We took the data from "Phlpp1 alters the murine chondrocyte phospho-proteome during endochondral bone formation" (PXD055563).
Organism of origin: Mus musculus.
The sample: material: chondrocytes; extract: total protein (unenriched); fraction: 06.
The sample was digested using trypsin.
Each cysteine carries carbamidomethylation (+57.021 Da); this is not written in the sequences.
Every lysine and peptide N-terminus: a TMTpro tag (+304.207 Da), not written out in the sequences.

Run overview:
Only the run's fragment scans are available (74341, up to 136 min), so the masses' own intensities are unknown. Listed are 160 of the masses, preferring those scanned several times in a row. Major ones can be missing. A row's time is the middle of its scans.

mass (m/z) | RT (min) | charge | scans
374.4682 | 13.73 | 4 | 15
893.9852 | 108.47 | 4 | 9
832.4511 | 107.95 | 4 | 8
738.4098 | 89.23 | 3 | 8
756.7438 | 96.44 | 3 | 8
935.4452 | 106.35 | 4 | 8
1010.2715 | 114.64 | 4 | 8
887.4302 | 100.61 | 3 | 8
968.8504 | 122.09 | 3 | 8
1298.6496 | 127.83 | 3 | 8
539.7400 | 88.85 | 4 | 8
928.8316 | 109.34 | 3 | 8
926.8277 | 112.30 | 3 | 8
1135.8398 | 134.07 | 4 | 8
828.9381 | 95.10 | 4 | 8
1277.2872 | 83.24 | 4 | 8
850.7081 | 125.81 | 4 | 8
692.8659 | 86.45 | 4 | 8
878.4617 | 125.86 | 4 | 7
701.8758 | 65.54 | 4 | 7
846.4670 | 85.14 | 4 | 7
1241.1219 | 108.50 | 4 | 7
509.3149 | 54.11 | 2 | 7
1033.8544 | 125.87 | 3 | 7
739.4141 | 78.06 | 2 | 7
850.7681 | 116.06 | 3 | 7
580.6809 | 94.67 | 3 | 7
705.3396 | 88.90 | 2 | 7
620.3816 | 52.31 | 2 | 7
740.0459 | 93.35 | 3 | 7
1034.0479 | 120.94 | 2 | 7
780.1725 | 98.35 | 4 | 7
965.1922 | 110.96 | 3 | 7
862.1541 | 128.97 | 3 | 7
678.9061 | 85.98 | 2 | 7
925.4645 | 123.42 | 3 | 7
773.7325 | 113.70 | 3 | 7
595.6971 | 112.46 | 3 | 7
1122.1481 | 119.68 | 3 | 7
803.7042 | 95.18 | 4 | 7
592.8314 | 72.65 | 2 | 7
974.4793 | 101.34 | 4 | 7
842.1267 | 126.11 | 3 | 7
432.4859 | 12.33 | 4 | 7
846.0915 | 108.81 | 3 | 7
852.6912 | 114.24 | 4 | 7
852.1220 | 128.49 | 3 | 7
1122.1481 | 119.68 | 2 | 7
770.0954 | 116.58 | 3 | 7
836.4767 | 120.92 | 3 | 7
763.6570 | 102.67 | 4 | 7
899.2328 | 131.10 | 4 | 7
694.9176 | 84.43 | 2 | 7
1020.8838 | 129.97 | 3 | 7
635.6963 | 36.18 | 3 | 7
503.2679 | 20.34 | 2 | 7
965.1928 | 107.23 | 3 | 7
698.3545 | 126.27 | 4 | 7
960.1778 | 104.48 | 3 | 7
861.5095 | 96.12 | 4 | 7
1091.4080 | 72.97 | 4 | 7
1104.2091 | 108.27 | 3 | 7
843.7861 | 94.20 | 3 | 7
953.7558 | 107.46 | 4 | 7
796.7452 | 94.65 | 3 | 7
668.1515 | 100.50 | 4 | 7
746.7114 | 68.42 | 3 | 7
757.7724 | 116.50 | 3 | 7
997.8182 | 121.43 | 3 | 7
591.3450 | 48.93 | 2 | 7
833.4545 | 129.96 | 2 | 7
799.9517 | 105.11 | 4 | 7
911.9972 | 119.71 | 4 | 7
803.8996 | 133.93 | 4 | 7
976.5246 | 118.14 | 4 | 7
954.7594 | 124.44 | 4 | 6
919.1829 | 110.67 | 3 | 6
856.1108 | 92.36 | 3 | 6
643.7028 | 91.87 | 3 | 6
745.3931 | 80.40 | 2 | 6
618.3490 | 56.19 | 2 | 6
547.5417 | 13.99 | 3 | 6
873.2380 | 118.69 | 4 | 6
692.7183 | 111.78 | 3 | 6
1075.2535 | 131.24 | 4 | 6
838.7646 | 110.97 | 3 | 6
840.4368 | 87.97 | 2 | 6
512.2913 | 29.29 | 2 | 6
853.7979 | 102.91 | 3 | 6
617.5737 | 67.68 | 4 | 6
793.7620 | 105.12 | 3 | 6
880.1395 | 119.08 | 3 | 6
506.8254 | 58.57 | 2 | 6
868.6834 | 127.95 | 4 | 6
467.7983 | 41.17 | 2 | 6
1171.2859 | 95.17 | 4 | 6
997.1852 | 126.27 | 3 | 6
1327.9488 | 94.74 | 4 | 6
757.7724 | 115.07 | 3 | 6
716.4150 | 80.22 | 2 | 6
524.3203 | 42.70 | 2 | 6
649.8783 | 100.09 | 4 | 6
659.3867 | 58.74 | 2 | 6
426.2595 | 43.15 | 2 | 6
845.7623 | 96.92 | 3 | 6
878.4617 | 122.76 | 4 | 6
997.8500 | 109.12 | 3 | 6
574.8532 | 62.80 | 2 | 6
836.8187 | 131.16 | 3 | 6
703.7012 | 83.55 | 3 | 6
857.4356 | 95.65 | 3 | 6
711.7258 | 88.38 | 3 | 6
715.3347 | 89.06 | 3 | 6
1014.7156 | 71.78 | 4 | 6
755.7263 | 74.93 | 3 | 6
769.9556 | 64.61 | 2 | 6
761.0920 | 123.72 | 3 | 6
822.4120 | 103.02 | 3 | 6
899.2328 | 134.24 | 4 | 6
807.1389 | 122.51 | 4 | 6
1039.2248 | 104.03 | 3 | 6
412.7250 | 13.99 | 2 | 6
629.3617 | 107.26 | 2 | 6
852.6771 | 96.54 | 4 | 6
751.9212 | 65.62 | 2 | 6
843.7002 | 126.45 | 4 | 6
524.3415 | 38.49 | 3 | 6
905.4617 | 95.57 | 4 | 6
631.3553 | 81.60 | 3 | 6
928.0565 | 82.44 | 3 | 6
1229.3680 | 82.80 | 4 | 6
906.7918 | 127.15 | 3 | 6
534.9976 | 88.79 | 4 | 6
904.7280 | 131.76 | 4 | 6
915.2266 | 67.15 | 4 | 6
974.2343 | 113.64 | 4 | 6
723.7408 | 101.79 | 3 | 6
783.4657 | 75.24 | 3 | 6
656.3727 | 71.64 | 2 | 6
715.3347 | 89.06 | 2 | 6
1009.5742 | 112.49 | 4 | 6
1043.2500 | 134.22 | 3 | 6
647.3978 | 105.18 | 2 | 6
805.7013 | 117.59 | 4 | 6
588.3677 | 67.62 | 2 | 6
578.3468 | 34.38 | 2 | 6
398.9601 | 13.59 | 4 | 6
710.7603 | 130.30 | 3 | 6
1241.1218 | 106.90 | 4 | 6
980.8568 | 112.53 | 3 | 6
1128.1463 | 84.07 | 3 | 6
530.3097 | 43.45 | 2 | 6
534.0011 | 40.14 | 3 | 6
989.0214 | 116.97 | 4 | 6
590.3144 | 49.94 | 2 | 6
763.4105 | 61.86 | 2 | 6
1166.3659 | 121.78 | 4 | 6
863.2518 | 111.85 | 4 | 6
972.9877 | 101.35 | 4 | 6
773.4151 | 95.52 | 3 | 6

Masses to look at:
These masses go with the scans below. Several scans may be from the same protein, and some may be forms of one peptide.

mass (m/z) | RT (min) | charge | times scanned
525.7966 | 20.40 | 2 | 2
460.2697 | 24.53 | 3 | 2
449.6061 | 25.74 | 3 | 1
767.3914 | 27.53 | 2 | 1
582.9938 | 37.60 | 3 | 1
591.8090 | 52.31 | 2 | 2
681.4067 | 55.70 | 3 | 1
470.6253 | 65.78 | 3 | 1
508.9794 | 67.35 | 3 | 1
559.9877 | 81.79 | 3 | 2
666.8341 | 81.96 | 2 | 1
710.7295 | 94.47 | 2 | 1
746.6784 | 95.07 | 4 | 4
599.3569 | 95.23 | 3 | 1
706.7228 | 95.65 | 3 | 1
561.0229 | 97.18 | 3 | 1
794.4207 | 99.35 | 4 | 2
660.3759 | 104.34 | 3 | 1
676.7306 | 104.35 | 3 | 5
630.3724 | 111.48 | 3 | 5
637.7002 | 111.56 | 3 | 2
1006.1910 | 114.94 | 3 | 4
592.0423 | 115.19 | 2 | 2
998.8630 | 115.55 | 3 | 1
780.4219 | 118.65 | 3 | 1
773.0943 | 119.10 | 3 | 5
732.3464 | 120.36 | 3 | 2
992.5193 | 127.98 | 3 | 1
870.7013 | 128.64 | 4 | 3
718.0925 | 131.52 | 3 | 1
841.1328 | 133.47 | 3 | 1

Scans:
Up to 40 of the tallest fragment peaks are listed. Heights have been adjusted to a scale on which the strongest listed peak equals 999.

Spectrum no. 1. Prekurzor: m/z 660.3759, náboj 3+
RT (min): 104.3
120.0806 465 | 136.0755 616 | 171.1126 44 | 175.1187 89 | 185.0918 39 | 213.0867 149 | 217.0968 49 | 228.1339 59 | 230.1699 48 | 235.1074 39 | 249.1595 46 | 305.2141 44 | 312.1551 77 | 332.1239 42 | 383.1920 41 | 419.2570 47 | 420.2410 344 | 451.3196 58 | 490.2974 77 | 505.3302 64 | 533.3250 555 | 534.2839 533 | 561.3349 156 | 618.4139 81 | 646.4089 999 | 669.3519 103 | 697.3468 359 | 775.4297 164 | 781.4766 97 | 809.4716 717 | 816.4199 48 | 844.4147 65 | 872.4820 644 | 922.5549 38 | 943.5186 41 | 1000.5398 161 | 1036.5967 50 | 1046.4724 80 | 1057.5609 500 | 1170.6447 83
Proposed sequence: DIIYIGGAPDVATLTR
Assignment confidence: secure
Peak identities: 136.0755: immonium Y | 171.1126: internal IG | 175.1187: y(1) | 185.0918: internal PD-CO | 213.0867: internal PD | 228.1339: internal IGG | 305.2141: tag ion | 312.1551: internal PDV | 383.1920: internal APDV | 420.2410: b(1) | 490.2974: y(4) | 505.3302: a(2) | 533.3250: b(2) | 561.3349: y(5) | 618.4139: a(3) | 646.4089: b(3) | 775.4297: y(7) | 781.4766: a(4) | 809.4716: b(4) | 872.4820: y(8) | 922.5549: b(5) | 943.5186: y(9) | 1000.5398: y(10) | 1036.5967: b(7) | 1057.5609: y(11) | 1170.6447: y(12)

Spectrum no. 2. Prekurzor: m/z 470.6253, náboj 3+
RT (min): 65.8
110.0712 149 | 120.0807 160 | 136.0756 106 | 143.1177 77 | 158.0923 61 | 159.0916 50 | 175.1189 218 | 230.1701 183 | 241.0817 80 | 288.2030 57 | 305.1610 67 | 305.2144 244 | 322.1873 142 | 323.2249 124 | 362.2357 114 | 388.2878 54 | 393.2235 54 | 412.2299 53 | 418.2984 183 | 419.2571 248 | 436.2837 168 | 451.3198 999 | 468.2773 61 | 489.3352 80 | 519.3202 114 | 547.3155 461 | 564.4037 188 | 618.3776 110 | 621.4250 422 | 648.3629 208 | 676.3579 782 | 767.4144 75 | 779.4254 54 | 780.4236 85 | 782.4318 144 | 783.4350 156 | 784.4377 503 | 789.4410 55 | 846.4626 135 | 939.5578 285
Proposed sequence: GGQELGLK
Assignment confidence: secure
Peak identities: 305.2144: tag ion | 362.2357: b(1) | 419.2571: b(2) | 451.3198: y(1) | 519.3202: a(3) | 547.3155: b(3) | 564.4037: y(2) | 621.4250: y(3) | 648.3629: a(4) | 676.3579: b(4) | 789.4410: b(5) | 846.4626: b(6)

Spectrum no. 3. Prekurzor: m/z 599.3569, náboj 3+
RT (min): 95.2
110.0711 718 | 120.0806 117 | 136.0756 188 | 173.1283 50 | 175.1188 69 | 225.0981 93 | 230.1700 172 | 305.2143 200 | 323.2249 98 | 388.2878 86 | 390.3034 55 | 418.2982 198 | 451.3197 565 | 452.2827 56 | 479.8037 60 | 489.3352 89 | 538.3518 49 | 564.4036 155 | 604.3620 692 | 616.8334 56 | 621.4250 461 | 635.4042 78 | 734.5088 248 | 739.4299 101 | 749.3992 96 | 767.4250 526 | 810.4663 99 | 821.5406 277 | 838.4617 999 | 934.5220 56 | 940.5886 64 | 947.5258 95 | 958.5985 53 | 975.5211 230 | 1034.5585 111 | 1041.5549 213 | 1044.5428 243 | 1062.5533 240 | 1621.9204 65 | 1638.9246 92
Proposed sequence: LADYAHSLGLK
Assignment confidence: secure
Peak identities: 110.0711: immonium H | 136.0756: immonium Y | 225.0981: internal HS | 305.2143: tag ion | 390.3034: a(1) | 418.2982: b(1) | 451.3197: y(1) | 479.8037: y(6)^2+ | 489.3352: b(2) | 564.4036: y(2) | 604.3620: b(3) | 616.8334: b(9)^2+ | 621.4250: y(3) | 734.5088: y(4) | 739.4299: a(4) | 767.4250: b(4) | 810.4663: a(5) | 821.5406: y(5) | 838.4617: b(5) | 940.5886: y(6)-H2O | 947.5258: a(6) | 958.5985: y(6) | 975.5211: b(6) | 1034.5585: a(7) | 1044.5428: b(7)-H2O | 1062.5533: b(7)

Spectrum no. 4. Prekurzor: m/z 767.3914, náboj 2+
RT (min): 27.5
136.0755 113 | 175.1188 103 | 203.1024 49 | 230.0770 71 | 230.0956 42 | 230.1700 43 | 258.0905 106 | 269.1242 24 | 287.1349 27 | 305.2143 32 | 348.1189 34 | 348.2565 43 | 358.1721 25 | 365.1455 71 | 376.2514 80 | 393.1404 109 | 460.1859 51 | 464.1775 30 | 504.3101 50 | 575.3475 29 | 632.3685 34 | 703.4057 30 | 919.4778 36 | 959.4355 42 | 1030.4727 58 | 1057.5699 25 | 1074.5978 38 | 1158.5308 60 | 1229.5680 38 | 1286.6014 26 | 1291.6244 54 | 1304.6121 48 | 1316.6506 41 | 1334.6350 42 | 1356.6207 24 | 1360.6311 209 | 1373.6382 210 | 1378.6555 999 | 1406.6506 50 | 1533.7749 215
Proposed sequence: AQAGANTRPCPS
Assignment confidence: secure
Peak identities: 203.1024: y(2) | 305.2143: tag ion | 348.2565: a(1) | 376.2514: b(1) | 460.1859: y(4) | 504.3101: b(2) | 575.3475: b(3) | 632.3685: b(4) | 703.4057: b(5) | 959.4355: y(9) | 1030.4727: y(10) | 1057.5699: b(8)-NH3 | 1074.5978: b(8) | 1158.5308: y(11) | 1533.7749: p

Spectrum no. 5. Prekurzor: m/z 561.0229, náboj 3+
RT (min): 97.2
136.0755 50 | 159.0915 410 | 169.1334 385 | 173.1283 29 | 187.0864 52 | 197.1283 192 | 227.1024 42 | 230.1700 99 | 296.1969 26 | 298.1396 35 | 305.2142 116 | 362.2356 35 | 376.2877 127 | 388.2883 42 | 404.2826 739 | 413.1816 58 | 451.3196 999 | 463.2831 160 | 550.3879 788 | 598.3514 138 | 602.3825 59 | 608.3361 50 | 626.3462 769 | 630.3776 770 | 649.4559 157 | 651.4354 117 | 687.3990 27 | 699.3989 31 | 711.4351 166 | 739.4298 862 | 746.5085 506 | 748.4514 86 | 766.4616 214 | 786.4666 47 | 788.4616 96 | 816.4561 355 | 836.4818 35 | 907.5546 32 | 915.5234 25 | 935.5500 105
Proposed sequence: GTYIPVPVVK
Assignment confidence: secure
Peak identities: 136.0755: immonium Y | 169.1334: internal PV-CO | 197.1283: internal PV | 296.1969: internal VPV | 305.2142: tag ion | 362.2356: b(1) | 451.3196: y(1) | 463.2831: b(2) | 550.3879: y(2) | 598.3514: a(3) | 608.3361: b(3)-H2O | 626.3462: b(3) | 649.4559: y(3) | 711.4351: a(4) | 739.4298: b(4) | 746.5085: y(4) | 836.4818: b(5) | 907.5546: a(6) | 935.5500: b(6)
Likely co-fragmented peptide: VPEWVDTVK, charge 3, m/z 561.00; its peaks: 630.3776: b(3) | 651.4354: y(3) | 766.4616: y(4) | 816.4561: b(4) | 915.5234: b(5)

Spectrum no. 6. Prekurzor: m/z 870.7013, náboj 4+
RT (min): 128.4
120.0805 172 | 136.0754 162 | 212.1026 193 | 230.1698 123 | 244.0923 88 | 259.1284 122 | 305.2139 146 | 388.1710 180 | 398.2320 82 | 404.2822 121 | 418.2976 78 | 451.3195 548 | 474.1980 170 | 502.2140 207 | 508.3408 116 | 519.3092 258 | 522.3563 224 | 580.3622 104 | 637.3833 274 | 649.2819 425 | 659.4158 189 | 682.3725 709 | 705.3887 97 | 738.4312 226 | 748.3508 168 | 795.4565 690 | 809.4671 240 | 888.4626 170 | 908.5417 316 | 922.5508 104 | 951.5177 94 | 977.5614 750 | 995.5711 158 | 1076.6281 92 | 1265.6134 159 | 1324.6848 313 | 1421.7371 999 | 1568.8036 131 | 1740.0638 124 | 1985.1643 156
Proposed sequence: VDYILSVMNVPNFDFPPEFYEHAK
Assignment confidence: secure
Peak identities: 120.0805: immonium F | 136.0754: immonium Y | 212.1026: internal PN | 305.2139: tag ion | 404.2822: b(1) | 451.3195: y(1) | 474.1980: internal PNFD | 519.3092: b(2) | 522.3563: y(2) | 659.4158: y(3) | 682.3725: b(3) | 795.4565: b(4) | 908.5417: b(5) | 951.5177: y(5) | 977.5614: b(6)-H2O | 995.5711: b(6) | 1076.6281: b(7)-H2O | 1324.6848: y(8) | 1421.7371: y(9) | 1568.8036: y(10)

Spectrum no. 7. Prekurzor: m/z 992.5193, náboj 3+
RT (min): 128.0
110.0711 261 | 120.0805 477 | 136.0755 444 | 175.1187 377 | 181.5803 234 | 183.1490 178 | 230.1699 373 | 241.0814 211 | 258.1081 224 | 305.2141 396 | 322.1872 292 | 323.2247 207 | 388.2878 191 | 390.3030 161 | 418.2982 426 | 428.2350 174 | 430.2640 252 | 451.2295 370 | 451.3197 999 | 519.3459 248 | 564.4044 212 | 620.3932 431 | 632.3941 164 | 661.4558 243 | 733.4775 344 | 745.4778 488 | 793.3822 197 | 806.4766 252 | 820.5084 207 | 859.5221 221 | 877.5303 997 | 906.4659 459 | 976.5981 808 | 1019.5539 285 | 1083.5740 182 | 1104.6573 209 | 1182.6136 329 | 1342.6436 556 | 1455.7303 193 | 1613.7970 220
Proposed sequence: LTTLSGVQEESALCYLLQVDEFR
Assignment confidence: secure
Peak identities: 120.0805: immonium F | 136.0755: immonium Y | 175.1187: y(1) | 258.1081: internal QE | 305.2141: tag ion | 322.1872: y(2) | 390.3030: a(1) | 418.2982: b(1) | 451.2295: y(3) | 519.3459: b(2) | 620.3932: b(3) | 733.4775: b(4) | 793.3822: y(6) | 820.5084: b(5) | 859.5221: b(6)-H2O | 877.5303: b(6) | 906.4659: y(7) | 976.5981: b(7) | 1019.5539: y(8) | 1104.6573: b(8) | 1182.6136: y(9) | 1342.6436: y(10) | 1455.7303: y(11) | 1613.7970: y(13)

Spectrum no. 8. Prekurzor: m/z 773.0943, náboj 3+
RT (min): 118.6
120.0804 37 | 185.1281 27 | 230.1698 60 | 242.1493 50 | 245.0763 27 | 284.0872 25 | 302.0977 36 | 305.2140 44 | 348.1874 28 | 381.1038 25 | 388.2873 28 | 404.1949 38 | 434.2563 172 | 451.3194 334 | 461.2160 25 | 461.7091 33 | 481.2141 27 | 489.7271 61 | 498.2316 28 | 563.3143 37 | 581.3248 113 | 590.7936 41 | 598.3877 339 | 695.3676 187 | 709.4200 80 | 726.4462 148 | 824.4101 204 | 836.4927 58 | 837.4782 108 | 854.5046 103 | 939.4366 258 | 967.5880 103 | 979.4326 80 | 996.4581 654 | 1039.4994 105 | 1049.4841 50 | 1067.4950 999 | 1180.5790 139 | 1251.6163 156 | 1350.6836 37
Proposed sequence: EFNEDGALAVLQQFK
Assignment confidence: secure
Peak identities: 120.0804: immonium F | 185.1281: internal AL | 242.1493: internal LQ | 245.0763: internal ED | 284.0872: internal EDG-H2O | 302.0977: internal EDG | 305.2140: tag ion | 404.1949: internal QQF | 434.2563: b(1) | 451.3194: y(1) | 563.3143: b(2)-H2O | 581.3248: b(2) | 598.3877: y(2) | 695.3676: b(3) | 709.4200: y(3)-NH3 | 726.4462: y(3) | 824.4101: b(4) | 836.4927: y(4)-H2O | 837.4782: y(4)-NH3 | 854.5046: y(4) | 939.4366: b(5) | 967.5880: y(5) | 979.4326: b(6)-NH3 | 996.4581: b(6) | 1039.4994: a(7) | 1049.4841: b(7)-H2O | 1067.4950: b(7) | 1180.5790: b(8) | 1251.6163: b(9) | 1350.6836: b(10)

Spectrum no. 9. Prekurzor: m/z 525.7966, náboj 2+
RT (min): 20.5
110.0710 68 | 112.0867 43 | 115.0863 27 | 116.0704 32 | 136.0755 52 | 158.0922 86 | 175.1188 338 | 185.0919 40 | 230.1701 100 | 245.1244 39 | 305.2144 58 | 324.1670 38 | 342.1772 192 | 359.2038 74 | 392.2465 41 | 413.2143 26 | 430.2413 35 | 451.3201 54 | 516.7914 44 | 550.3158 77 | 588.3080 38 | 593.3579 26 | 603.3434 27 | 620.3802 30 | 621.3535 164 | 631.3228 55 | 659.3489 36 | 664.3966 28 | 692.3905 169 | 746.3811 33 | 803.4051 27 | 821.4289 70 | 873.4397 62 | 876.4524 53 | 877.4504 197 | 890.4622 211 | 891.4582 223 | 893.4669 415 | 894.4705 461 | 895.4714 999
Proposed sequence: SASAAPSR
Assignment confidence: secure
Peak identities: 112.0867: immonium R-NH3 | 158.0922: y(1)-NH3 | 175.1188: y(1) | 245.1244: y(2)-NH3 | 305.2144: tag ion | 342.1772: y(3)-NH3 | 359.2038: y(3) | 392.2465: b(1) | 413.2143: y(4)-NH3 | 430.2413: y(4) | 516.7914: p-H2O^2+ | 550.3158: b(3) | 588.3080: y(6) | 593.3579: a(4) | 603.3434: b(4)-H2O | 621.3535: b(4) | 659.3489: y(7) | 664.3966: a(5) | 692.3905: b(5)

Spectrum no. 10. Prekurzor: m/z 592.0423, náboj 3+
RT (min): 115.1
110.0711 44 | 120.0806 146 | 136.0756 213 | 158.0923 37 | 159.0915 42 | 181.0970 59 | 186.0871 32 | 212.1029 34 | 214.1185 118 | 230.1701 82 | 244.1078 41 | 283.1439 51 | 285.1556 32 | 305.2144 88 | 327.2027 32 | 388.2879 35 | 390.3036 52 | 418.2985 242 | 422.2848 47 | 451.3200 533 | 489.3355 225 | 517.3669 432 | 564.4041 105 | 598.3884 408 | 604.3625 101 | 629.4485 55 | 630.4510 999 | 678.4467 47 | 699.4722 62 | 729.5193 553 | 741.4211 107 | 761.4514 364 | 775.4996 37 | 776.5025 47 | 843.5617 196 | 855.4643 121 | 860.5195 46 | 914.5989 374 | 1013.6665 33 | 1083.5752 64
Proposed sequence: LVLVNAVYFK
Assignment confidence: secure
Peak identities: 120.0806: immonium F | 136.0756: immonium Y | 158.0923: internal NA-CO | 186.0871: internal NA | 214.1185: internal VN | 285.1556: internal VNA | 305.2144: tag ion | 327.2027: internal LVN | 390.3036: a(1) | 418.2985: b(1) | 451.3200: y(1) | 517.3669: b(2) | 598.3884: y(2) | 630.4510: b(3) | 729.5193: b(4) | 761.4514: y(3) | 843.5617: b(5) | 860.5195: y(4) | 914.5989: b(6) | 1013.6665: b(7)

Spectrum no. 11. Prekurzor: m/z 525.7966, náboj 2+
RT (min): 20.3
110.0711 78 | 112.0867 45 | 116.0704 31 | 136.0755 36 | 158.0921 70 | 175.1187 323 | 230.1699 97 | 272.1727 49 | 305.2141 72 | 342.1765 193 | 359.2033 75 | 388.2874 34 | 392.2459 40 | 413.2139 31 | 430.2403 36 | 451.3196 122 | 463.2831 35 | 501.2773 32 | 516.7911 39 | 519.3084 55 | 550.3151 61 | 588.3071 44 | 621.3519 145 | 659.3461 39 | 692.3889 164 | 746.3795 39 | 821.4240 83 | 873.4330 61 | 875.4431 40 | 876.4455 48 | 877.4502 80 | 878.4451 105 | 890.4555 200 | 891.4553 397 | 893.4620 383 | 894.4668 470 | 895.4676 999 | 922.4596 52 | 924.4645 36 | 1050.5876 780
Same precursor as scan 9 and at about the same time. The peaks in common include that scan's b(3), b(4), b(5), y(1), y(3), y(4), y(6) and y(7).
Proposed sequence: SASAAPSR
Assignment confidence: secure
Peak identities: 112.0867: immonium R-NH3 | 158.0921: y(1)-NH3 | 175.1187: y(1) | 305.2141: tag ion | 342.1765: y(3)-NH3 | 359.2033: y(3) | 392.2459: b(1) | 413.2139: y(4)-NH3 | 430.2403: y(4) | 463.2831: b(2) | 501.2773: y(5) | 516.7911: p-H2O^2+ | 550.3151: b(3) | 588.3071: y(6) | 621.3519: b(4) | 659.3461: y(7) | 692.3889: b(5) | 1050.5876: p

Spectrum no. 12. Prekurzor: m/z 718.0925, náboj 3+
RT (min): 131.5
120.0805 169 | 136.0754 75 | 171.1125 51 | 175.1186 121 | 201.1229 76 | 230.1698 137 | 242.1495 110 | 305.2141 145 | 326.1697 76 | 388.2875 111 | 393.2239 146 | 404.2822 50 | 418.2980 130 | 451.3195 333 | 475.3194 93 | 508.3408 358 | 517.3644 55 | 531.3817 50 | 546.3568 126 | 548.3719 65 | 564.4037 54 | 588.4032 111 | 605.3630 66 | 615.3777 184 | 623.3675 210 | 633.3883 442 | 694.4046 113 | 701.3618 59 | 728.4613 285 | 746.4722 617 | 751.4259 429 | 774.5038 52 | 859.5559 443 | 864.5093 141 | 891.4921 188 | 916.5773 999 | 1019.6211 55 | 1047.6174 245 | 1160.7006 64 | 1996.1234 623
Proposed sequence: GIASILGMLQLGADGK
Assignment confidence: secure
Peak identities: 171.1125: internal LG | 201.1229: internal SI | 242.1495: internal LQ | 305.2141: tag ion | 451.3195: y(1) | 475.3194: b(2) | 508.3408: y(2) | 546.3568: b(3) | 605.3630: y(3)-H2O | 615.3777: b(4)-H2O | 623.3675: y(3) | 633.3883: b(4) | 694.4046: y(4) | 728.4613: b(5)-H2O | 746.4722: b(5) | 751.4259: y(5) | 859.5559: b(6) | 864.5093: y(6) | 916.5773: b(7) | 1019.6211: a(8) | 1047.6174: b(8) | 1160.7006: b(9)

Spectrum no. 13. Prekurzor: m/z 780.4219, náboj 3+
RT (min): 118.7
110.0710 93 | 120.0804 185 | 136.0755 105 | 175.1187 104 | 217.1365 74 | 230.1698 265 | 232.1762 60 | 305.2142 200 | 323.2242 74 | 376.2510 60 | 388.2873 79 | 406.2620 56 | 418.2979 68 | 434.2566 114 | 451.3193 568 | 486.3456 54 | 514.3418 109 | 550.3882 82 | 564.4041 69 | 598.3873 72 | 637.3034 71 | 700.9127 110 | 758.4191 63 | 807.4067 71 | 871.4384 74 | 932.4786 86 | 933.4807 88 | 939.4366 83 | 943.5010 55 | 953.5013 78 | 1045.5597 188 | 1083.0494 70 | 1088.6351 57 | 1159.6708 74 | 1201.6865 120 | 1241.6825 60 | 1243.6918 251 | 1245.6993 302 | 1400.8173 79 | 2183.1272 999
Proposed sequence: no peptide assigned

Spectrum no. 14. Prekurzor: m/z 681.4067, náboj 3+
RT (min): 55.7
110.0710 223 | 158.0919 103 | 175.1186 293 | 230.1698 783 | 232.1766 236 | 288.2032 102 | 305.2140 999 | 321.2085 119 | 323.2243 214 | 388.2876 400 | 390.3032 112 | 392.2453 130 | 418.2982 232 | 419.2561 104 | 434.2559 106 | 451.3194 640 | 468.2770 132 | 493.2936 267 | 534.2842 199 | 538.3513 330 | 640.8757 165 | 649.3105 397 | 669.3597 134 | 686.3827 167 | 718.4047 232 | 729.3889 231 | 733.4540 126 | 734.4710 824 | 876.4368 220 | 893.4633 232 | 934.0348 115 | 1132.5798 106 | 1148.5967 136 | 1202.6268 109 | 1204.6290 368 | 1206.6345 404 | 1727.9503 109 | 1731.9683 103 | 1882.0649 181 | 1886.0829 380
Proposed sequence: NDDLNKPVSK
Assignment confidence: secure
Peak identities: 305.2140: tag ion | 419.2561: b(1) | 451.3194: y(1) | 534.2842: b(2) | 538.3513: y(2) | 649.3105: b(3) | 734.4710: y(4) | 876.4368: b(5)

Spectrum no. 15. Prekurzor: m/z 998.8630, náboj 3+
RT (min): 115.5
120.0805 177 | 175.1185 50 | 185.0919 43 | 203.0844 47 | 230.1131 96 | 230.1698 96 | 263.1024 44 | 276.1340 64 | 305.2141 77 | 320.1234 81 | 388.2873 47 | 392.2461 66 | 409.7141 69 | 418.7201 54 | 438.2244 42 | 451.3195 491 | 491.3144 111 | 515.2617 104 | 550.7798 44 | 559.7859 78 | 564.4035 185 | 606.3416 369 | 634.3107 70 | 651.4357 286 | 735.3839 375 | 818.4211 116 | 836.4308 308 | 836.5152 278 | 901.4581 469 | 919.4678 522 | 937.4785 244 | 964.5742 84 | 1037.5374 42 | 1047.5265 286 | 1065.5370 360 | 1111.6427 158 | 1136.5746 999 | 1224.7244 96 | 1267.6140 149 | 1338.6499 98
Proposed sequence: SVDETTQAMAFDGIIFQGQSLK
Assignment confidence: secure
Peak identities: 120.0805: immonium F | 203.0844: internal AM | 230.1131: internal TQ | 263.1024: internal FD | 276.1340: internal FQ | 305.2141: tag ion | 320.1234: internal FDG | 392.2461: b(1) | 451.3195: y(1) | 491.3144: b(2) | 564.4035: y(2) | 606.3416: b(3) | 651.4357: y(3) | 735.3839: b(4) | 818.4211: b(5)-H2O | 836.4308: b(5) | 836.5152: y(5) | 919.4678: b(6)-H2O | 937.4785: b(6) | 964.5742: y(6) | 1037.5374: a(7) | 1047.5265: b(7)-H2O | 1065.5370: b(7) | 1111.6427: y(7) | 1136.5746: b(8) | 1224.7244: y(8) | 1267.6140: b(9) | 1338.6499: b(10)

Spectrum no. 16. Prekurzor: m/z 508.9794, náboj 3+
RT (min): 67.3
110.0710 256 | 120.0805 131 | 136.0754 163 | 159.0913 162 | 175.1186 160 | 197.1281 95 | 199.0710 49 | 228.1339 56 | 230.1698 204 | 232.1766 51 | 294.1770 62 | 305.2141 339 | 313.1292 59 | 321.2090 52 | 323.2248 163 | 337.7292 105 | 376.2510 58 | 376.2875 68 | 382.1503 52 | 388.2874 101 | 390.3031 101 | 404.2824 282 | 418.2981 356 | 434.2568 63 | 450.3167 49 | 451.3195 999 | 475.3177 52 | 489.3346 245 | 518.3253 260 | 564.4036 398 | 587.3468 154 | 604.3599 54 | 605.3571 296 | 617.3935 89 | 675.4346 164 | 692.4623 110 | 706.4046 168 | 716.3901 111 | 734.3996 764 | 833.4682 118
Proposed sequence: VNSEVQLK
Assignment confidence: secure
Peak identities: 228.1339: internal VQ | 305.2141: tag ion | 376.2875: a(1) | 404.2824: b(1) | 451.3195: y(1) | 518.3253: b(2) | 564.4036: y(2) | 587.3468: b(3)-H2O | 605.3571: b(3) | 675.4346: y(3)-NH3 | 692.4623: y(3) | 706.4046: a(4) | 716.3901: b(4)-H2O | 734.3996: b(4) | 833.4682: b(5)

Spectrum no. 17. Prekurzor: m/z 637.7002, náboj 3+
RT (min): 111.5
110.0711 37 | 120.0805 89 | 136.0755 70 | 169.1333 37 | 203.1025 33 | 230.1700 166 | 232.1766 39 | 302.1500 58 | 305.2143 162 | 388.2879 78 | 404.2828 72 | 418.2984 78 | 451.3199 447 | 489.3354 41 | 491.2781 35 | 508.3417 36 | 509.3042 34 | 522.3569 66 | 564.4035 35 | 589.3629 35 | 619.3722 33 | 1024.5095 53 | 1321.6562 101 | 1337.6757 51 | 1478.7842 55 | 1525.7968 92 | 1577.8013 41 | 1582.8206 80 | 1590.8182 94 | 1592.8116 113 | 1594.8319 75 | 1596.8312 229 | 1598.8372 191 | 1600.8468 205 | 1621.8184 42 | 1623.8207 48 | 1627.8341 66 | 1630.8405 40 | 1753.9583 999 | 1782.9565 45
Proposed sequence: LALETALMYGAK and a sodium ion in place of a proton (+21.982 Da), position not fixed by the fragments
Assignment confidence: outside chance
Peak identities: 136.0755: immonium Y | 305.2143: tag ion | 418.2984: b(1) | 451.3199: y(1) | 489.3354: b(2) | 522.3569: y(2)

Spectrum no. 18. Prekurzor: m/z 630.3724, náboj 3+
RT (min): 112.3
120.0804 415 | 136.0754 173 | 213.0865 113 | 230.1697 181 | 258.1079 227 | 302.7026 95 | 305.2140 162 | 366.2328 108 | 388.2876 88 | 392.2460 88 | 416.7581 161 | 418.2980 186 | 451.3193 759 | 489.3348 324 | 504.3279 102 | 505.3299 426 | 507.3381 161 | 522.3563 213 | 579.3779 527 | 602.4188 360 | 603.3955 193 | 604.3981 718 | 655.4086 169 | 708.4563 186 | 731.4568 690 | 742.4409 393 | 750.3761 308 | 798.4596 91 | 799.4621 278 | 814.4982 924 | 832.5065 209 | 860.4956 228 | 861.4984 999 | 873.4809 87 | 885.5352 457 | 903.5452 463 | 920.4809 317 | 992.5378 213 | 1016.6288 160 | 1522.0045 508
Proposed sequence: LALETALMYGAK
Assignment confidence: secure
Peak identities: 136.0754: immonium Y | 305.2140: tag ion | 418.2980: b(1) | 451.3193: y(1) | 489.3348: b(2) | 505.3299: y(2)-NH3 | 522.3563: y(2) | 579.3779: y(3) | 602.4188: b(3) | 731.4568: b(4) | 742.4409: y(4) | 814.4982: b(5)-H2O | 832.5065: b(5) | 873.4809: y(5) | 885.5352: b(6)-H2O | 903.5452: b(6) | 1016.6288: b(7)

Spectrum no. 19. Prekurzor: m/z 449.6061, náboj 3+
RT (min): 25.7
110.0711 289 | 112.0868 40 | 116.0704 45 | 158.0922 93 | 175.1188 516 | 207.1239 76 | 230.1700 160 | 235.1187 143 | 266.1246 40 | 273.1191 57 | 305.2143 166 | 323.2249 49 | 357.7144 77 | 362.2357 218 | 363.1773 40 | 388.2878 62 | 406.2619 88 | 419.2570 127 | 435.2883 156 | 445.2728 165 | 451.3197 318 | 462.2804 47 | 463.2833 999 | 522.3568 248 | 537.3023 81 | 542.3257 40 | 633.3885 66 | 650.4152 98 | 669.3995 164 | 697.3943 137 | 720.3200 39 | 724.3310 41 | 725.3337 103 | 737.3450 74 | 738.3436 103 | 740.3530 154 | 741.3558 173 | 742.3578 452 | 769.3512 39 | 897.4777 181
Proposed sequence: GTPHQAK
Assignment confidence: secure
Peak identities: 110.0711: immonium H | 207.1239: internal PH-CO | 235.1187: internal PH | 266.1246: internal HQ | 305.2143: tag ion | 362.2357: b(1) | 363.1773: internal PHQ | 435.2883: a(2) | 445.2728: b(2)-H2O | 451.3197: y(1) | 463.2833: b(2) | 522.3568: y(2) | 542.3257: b(3)-H2O | 633.3885: y(3)-NH3 | 650.4152: y(3) | 669.3995: a(4) | 697.3943: b(4)

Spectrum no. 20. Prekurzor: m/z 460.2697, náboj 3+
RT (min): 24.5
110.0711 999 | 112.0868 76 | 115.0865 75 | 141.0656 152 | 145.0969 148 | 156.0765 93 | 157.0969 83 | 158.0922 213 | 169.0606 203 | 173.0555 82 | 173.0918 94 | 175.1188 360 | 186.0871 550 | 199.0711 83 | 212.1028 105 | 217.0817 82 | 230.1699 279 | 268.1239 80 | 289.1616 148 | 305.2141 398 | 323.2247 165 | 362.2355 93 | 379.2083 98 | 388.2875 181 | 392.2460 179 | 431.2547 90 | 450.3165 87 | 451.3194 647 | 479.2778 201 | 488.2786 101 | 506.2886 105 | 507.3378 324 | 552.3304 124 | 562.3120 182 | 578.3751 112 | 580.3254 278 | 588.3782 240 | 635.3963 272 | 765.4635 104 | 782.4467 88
Proposed sequence: SSTPNHK
Assignment confidence: probable
Peak identities: 110.0711: immonium H | 305.2141: tag ion | 392.2460: b(1) | 451.3194: y(1) | 479.2778: b(2) | 552.3304: a(3) | 562.3120: b(3)-H2O | 580.3254: b(3) | 588.3782: y(2) | 782.4467: y(4)-NH3

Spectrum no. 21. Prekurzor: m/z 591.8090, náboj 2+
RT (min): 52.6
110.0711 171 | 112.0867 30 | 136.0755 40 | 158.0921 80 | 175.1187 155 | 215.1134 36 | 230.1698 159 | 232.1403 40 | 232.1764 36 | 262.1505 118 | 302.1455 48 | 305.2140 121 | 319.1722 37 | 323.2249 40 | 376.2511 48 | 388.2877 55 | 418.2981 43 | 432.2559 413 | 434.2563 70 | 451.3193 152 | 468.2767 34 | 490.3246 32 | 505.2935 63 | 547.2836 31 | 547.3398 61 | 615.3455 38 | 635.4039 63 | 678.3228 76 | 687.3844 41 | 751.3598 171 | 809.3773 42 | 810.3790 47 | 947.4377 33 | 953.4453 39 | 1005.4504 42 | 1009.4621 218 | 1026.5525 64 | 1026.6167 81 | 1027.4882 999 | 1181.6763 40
Proposed sequence: AEMDLSGR
Assignment confidence: secure
Peak identities: 112.0867: immonium R-NH3 | 158.0921: y(1)-NH3 | 175.1187: y(1) | 215.1134: y(2)-NH3 | 232.1403: y(2) | 302.1455: y(3)-NH3 | 305.2140: tag ion | 319.1722: y(3) | 376.2511: b(1) | 432.2559: y(4) | 505.2935: b(2) | 547.2836: y(5) | 678.3228: y(6) | 751.3598: b(4)

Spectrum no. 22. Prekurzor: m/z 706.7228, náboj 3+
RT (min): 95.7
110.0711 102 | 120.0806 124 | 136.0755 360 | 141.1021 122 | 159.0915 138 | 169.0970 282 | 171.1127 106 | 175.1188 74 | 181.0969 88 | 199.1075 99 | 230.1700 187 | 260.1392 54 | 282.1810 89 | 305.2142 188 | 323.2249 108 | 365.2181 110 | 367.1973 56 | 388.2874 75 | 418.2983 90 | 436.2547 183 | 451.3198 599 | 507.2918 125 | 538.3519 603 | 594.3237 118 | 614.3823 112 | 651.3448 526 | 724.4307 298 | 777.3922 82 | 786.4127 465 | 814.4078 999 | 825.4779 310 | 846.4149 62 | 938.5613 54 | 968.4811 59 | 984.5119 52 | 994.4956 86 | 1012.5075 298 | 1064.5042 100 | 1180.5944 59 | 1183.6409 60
Proposed sequence: MASGYPTPAITWSK
Assignment confidence: secure
Peak identities: 136.0755: immonium Y | 141.1021: internal PA-CO | 159.0915: immonium W | 169.0970: internal PA | 171.1127: internal PT-CO | 181.0969: internal PT-H2O | 199.1075: internal PT | 282.1810: internal PAI | 305.2142: tag ion | 367.1973: internal PTPA | 436.2547: b(1) | 451.3198: y(1) | 507.2918: b(2) | 538.3519: y(2) | 594.3237: b(3) | 651.3448: b(4) | 724.4307: y(3) | 786.4127: a(5) | 814.4078: b(5) | 825.4779: y(4) | 938.5613: y(5) | 984.5119: a(7) | 994.4956: b(7)-H2O | 1012.5075: b(7) | 1180.5944: b(9)

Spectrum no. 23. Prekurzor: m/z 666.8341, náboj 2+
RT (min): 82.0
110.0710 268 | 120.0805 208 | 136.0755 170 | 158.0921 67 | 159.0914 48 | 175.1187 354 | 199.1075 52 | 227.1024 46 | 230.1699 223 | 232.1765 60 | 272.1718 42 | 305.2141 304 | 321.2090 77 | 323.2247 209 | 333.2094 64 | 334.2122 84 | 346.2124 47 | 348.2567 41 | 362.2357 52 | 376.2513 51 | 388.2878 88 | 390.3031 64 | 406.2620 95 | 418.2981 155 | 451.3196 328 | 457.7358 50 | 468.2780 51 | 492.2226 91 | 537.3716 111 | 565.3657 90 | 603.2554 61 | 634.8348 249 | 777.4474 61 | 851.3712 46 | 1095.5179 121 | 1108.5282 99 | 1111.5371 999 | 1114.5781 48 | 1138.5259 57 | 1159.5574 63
Proposed sequence: LFM[Oxidation]EMADR
Assignment confidence: probable
Peak identities: 120.0805: immonium F | 158.0921: y(1)-NH3 | 175.1187: y(1) | 305.2141: tag ion | 390.3031: a(1) | 418.2981: b(1) | 492.2226: y(4) | 537.3716: a(2) | 565.3657: b(2) | 603.2554: y(5)-H2O | 634.8348: p-CH4SO^2+ | 777.4474: b(4)-CH4SO | 851.3712: y(7)-CH4SO

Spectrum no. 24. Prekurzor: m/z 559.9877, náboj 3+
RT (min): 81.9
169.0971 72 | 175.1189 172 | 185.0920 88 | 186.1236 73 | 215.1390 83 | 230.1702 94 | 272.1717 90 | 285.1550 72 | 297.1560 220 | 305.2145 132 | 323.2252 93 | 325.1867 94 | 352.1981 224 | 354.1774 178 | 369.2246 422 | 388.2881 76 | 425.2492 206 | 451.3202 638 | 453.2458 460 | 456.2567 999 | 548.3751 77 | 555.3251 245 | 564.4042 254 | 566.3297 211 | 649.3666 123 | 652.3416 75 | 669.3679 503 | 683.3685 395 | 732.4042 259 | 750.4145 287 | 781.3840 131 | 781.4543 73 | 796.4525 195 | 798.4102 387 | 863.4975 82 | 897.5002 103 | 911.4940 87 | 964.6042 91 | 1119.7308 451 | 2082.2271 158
Proposed sequence: FSSGITGCIK
Assignment confidence: secure
Peak identities: 305.2145: tag ion | 451.3202: y(1) | 564.4042: y(2) | 683.3685: b(4) | 781.4543: y(4) | 796.4525: b(5) | 897.5002: b(6)

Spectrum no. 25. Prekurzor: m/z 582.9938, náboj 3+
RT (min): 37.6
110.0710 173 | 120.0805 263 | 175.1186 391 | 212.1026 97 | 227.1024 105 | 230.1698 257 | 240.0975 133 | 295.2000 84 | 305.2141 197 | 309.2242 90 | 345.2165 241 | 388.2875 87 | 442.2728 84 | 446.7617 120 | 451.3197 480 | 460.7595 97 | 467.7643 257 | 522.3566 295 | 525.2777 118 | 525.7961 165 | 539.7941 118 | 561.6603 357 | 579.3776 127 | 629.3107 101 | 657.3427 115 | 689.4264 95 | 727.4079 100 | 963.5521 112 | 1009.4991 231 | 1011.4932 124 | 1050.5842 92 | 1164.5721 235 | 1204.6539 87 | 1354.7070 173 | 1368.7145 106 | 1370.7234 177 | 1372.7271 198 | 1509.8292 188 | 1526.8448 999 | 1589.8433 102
Proposed sequence: RLDSGSASM[Oxidation]AK
Assignment confidence: secure
Peak identities: 305.2141: tag ion | 345.2165: b(3)^2+ | 451.3197: y(1) | 460.7595: b(6)^2+ | 522.3566: y(2) | 539.7941: b(8)^2+ | 561.6603: p-CH4SO^3+ | 689.4264: b(3)

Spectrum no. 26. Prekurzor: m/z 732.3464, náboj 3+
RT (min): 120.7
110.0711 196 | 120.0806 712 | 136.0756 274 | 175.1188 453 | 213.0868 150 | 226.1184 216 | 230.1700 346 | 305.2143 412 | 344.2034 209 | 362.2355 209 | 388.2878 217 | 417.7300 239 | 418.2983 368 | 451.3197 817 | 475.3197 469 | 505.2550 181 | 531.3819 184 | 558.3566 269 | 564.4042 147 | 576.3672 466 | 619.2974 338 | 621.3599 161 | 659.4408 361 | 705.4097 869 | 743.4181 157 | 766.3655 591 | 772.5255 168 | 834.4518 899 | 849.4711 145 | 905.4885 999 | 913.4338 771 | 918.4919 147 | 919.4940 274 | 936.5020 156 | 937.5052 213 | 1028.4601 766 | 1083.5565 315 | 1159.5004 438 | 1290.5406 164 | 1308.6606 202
Proposed sequence: GITEEAMMDFFNAQMR
Assignment confidence: secure
Peak identities: 120.0806: immonium F | 175.1188: y(1) | 305.2143: tag ion | 362.2355: b(1) | 475.3197: b(2) | 505.2550: y(4) | 558.3566: b(3)-H2O | 576.3672: b(3) | 619.2974: y(5) | 705.4097: b(4) | 766.3655: y(6) | 834.4518: b(5) | 905.4885: b(6) | 913.4338: y(7) | 1028.4601: y(8) | 1159.5004: y(9) | 1290.5406: y(10)

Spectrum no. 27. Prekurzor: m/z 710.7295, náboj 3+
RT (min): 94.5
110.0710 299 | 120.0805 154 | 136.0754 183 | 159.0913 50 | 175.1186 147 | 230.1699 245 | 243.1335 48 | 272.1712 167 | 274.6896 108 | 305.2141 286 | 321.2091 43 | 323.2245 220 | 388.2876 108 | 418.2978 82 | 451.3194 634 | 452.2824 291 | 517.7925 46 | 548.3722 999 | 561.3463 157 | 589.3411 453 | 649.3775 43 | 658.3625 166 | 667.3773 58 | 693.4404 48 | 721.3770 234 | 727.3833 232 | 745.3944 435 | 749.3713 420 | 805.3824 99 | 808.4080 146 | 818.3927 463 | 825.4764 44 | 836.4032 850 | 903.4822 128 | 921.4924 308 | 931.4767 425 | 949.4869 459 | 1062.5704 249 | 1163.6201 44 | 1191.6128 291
Proposed sequence: FHCSLLELNYPK via the M+1 peak
Assignment confidence: secure
Peak identities: 110.0710: immonium H | 120.0805: immonium F | 136.0754: immonium Y | 243.1335: internal LE | 274.6896: y(2)^2+ | 305.2141: tag ion | 451.3194: y(1) | 452.2824: b(1) | 548.3722: y(2) | 561.3463: a(2) | 589.3411: b(2) | 721.3770: a(3) | 749.3713: b(3) | 808.4080: a(4) | 818.3927: b(4)-H2O | 825.4764: y(4) | 836.4032: b(4) | 921.4924: a(5) | 931.4767: b(5)-H2O | 949.4869: b(5) | 1062.5704: b(6) | 1163.6201: a(7) | 1191.6128: b(7)

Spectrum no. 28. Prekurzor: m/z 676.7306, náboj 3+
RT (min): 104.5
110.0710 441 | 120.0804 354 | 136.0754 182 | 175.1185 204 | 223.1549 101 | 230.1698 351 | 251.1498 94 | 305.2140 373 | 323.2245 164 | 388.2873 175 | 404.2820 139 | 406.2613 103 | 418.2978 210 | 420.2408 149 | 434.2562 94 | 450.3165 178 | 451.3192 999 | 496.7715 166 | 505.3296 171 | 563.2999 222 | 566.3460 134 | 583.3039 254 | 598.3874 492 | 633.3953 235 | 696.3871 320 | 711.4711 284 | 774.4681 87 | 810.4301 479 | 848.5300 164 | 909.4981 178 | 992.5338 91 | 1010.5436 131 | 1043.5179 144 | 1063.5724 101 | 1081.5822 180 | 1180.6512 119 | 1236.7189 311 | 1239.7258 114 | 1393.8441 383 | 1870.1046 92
Proposed sequence: DYLNVTAVHLFK
Assignment confidence: secure
Peak identities: 110.0710: immonium H | 120.0804: immonium F | 136.0754: immonium Y | 223.1549: internal HL-CO | 251.1498: internal HL | 305.2140: tag ion | 420.2408: b(1) | 451.3192: y(1) | 583.3039: b(2) | 598.3874: y(2) | 696.3871: b(3) | 711.4711: y(3) | 810.4301: b(4) | 848.5300: y(4) | 909.4981: b(5) | 992.5338: b(6)-H2O | 1010.5436: b(6) | 1063.5724: b(7)-H2O | 1081.5822: b(7) | 1180.6512: b(8)

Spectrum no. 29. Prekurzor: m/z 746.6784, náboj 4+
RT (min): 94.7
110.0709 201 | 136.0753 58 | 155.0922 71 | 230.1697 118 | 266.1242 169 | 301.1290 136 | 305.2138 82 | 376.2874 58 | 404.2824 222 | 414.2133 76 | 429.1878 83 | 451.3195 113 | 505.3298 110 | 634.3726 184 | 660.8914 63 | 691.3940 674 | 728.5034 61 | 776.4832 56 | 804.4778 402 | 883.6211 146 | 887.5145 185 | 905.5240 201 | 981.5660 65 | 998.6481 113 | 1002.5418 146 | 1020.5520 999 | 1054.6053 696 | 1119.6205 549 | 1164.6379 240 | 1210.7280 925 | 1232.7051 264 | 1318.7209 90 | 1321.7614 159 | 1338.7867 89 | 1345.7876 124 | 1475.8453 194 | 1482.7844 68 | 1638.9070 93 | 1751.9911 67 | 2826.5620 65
Proposed sequence: VTEGLTDVILYHQPDDKK
Assignment confidence: secure
Peak identities: 110.0709: immonium H | 136.0753: immonium Y | 266.1242: internal HQ | 301.1290: internal YH | 305.2138: tag ion | 376.2874: a(1) | 404.2824: b(1) | 414.2133: internal LYH | 429.1878: internal YHQ | 451.3195: y(1) | 505.3298: b(2) | 634.3726: b(3) | 660.8914: y(6)-H2O^2+ | 691.3940: b(4) | 776.4832: a(5) | 804.4778: b(5) | 883.6211: y(2) | 887.5145: b(6)-H2O | 905.5240: b(6) | 998.6481: y(3) | 1002.5418: b(7)-H2O | 1020.5520: b(7) | 1119.6205: b(8) | 1210.7280: y(5) | 1232.7051: b(9) | 1321.7614: y(6)-NH3 | 1338.7867: y(6) | 1345.7876: b(10) | 1475.8453: y(7) | 1638.9070: y(8) | 1751.9911: y(9)

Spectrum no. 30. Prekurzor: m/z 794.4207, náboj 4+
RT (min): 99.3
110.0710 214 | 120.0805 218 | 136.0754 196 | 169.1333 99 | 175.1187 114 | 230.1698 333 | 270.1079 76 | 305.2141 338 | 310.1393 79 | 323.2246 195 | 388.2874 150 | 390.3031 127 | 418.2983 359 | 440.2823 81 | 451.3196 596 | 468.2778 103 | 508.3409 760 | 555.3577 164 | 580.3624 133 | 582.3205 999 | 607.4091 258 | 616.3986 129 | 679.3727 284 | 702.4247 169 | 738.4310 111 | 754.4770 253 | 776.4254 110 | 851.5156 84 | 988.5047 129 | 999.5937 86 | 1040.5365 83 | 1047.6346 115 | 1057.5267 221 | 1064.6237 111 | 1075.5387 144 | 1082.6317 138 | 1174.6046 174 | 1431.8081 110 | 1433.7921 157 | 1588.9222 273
Proposed sequence: YGGPPPDSVYSGQQPSVGTEIFVGK
Assignment confidence: probable
Peak identities: 120.0805: immonium F | 136.0754: immonium Y | 305.2141: tag ion | 310.1393: internal PPD | 440.2823: a(1) | 451.3196: y(1) | 468.2778: b(1) | 508.3409: y(2) | 582.3205: b(3) | 607.4091: y(3) | 679.3727: b(4) | 754.4770: y(4) | 776.4254: b(5) | 988.5047: b(7) | 1057.5267: b(8)-H2O | 1075.5387: b(8) | 1174.6046: b(9)

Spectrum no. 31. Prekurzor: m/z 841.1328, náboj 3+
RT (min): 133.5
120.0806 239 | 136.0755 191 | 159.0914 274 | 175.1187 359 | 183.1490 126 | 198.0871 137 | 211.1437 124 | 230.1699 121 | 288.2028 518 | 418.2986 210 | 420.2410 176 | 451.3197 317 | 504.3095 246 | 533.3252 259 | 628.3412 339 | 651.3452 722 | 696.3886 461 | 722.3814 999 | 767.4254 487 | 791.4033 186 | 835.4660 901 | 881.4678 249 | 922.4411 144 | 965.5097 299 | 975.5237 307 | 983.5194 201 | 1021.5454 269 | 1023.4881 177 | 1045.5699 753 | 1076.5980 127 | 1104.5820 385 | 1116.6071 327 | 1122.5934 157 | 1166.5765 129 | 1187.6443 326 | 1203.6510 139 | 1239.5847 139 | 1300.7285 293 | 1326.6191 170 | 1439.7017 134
Proposed sequence: AQM[Oxidation]ALWTVLAAPLLMSTDLR
Assignment confidence: secure
Peak identities: 159.0914: immonium W | 175.1187: y(1) | 183.1490: internal PL-CO | 211.1437: internal PL | 288.2028: y(2) | 504.3095: b(2) | 651.3452: b(3) | 722.3814: b(4) | 835.4660: b(5) | 1021.5454: b(6) | 1045.5699: y(9) | 1104.5820: b(7)-H2O | 1116.6071: y(10) | 1122.5934: b(7) | 1187.6443: y(11) | 1203.6510: b(8)-H2O | 1300.7285: y(12)

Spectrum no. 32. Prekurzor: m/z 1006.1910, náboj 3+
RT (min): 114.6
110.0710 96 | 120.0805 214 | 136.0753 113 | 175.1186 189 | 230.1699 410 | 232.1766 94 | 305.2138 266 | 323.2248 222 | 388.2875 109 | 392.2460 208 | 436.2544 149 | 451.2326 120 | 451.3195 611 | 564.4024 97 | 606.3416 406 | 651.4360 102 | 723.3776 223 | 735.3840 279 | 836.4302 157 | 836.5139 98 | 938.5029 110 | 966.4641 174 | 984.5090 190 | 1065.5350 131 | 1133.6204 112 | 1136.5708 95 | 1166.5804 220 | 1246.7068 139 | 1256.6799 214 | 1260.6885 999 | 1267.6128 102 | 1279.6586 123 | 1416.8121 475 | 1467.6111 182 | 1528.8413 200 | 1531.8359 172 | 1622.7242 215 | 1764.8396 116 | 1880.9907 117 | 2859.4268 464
Proposed sequence: not identified

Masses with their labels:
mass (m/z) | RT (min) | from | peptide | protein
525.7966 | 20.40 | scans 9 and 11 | SASAAPSR | Gnas
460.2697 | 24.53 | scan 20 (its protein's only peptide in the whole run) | SSTPNHK | Top2a (rests on one peptide)
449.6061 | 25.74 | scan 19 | GTPHQAK | Pds5a
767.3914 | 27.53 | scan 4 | AQAGANTRPCPS | Hspg2
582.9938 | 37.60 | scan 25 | RLDSGSASM[Oxidation]AK | Acadl
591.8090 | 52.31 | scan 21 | AEMDLSGR | F13a1
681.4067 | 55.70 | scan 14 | NDDLNKPVSK | Pds5a
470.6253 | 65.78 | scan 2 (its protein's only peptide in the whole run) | GGQELGLK | Lcmt1 (rests on one peptide)
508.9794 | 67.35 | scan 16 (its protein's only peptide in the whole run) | VNSEVQLK | Znf385a (rests on one peptide)
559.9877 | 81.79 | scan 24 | FSSGITGCIK | Hspg2
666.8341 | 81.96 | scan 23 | LFM[Oxidation]EMADR | Naga
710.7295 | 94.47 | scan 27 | FHCSLLELNYPK via the M+1 peak | Naga
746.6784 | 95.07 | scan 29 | VTEGLTDVILYHQPDDKK | Syncrip
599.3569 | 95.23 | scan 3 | LADYAHSLGLK | Naga
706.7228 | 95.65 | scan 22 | MASGYPTPAITWSK | Hspg2
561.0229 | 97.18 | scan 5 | GTYIPVPVVK | F13a1
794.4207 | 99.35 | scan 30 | YGGPPPDSVYSGQQPSVGTEIFVGK | Syncrip
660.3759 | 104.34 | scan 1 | DIIYIGGAPDVATLTR | Hspg2
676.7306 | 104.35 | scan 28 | DYLNVTAVHLFK | F13a1
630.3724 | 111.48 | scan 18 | LALETALMYGAK | F13a1
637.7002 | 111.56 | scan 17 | LALETALMYGAK plus a sodium ion in place of a proton (+21.982 Da), site not determined (only a guess) | F13a1, if the peptide is right
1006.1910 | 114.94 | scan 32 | unassigned | -
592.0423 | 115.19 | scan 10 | LVLVNAVYFK | Serpine2 (or a close relative)
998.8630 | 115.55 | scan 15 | SVDETTQAMAFDGIIFQGQSLK | U2af2
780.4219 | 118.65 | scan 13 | unassigned | -
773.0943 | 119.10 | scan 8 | EFNEDGALAVLQQFK | Syncrip
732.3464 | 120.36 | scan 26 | GITEEAMMDFFNAQMR | U2af2
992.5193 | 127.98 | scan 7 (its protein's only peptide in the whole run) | LTTLSGVQEESALCYLLQVDEFR | Cpsf2 (rests on one peptide)
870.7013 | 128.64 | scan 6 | VDYILSVMNVPNFDFPPEFYEHAK | Gnas
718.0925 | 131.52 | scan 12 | GIASILGMLQLGADGK | Serpine2
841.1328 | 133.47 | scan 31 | AQM[Oxidation]ALWTVLAAPLLMSTDLR | Naga

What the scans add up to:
- Scans 1, 4, 22 and 24: 4 peptides of Basement membrane-specific heparan sulfate proteoglycan core protein (Hspg2, Q05793). These scans cover residues 2918-2931, 3646-3661, 3664-3673 and 3696-3707 of its 3707 residues.
- Scans 3, 23, 27 and 31: 4 peptides of Alpha-N-acetylgalactosaminidase (Naga, Q9QWR8). These scans cover residues 54-61, 105-115, 268-287 and 351-362 of its 415 residues.
- Scans 5, 18, 21 and 28: 4 peptides of Coagulation factor XIII A chain (F13a1, Q8BH61). These scans cover residues 44-55, 115-124, 246-253 and 493-504 of its 732 residues. Scan 17 may belong here too.
- Scans 6, 9 and 11: 2 peptides of Guanine nucleotide-binding protein G(s) subunit alpha isoforms XLas (Gnas, Q6R0H7). These scans cover residues 611-618 and 867-890 of its 1133 residues.
- Scans 8, 29 and 30: 3 peptides of Heterogeneous nuclear ribonucleoprotein Q (Syncrip, Q7TMK9). These scans cover residues 67-81, 144-168 and 266-283 of its 623 residues.
- Scans 10 and 12: 2 peptides of Glia-derived nexin (Serpine2, Q07235). These scans cover residues 57-72 and 181-190 of its 397 residues. 1 of the peptides could also come from a close relative.
- Scans 14 and 19: 2 peptides of Sister chromatid cohesion protein PDS5 homolog A (Pds5a, Q6A026). These scans cover residues 730-736 and 1283-1292 of its 1332 residues.
- Scans 15 and 26: 2 peptides of Splicing factor U2AF 65 kDa subunit (U2af2, P26369). These scans cover residues 159-174 and 204-225 of its 475 residues.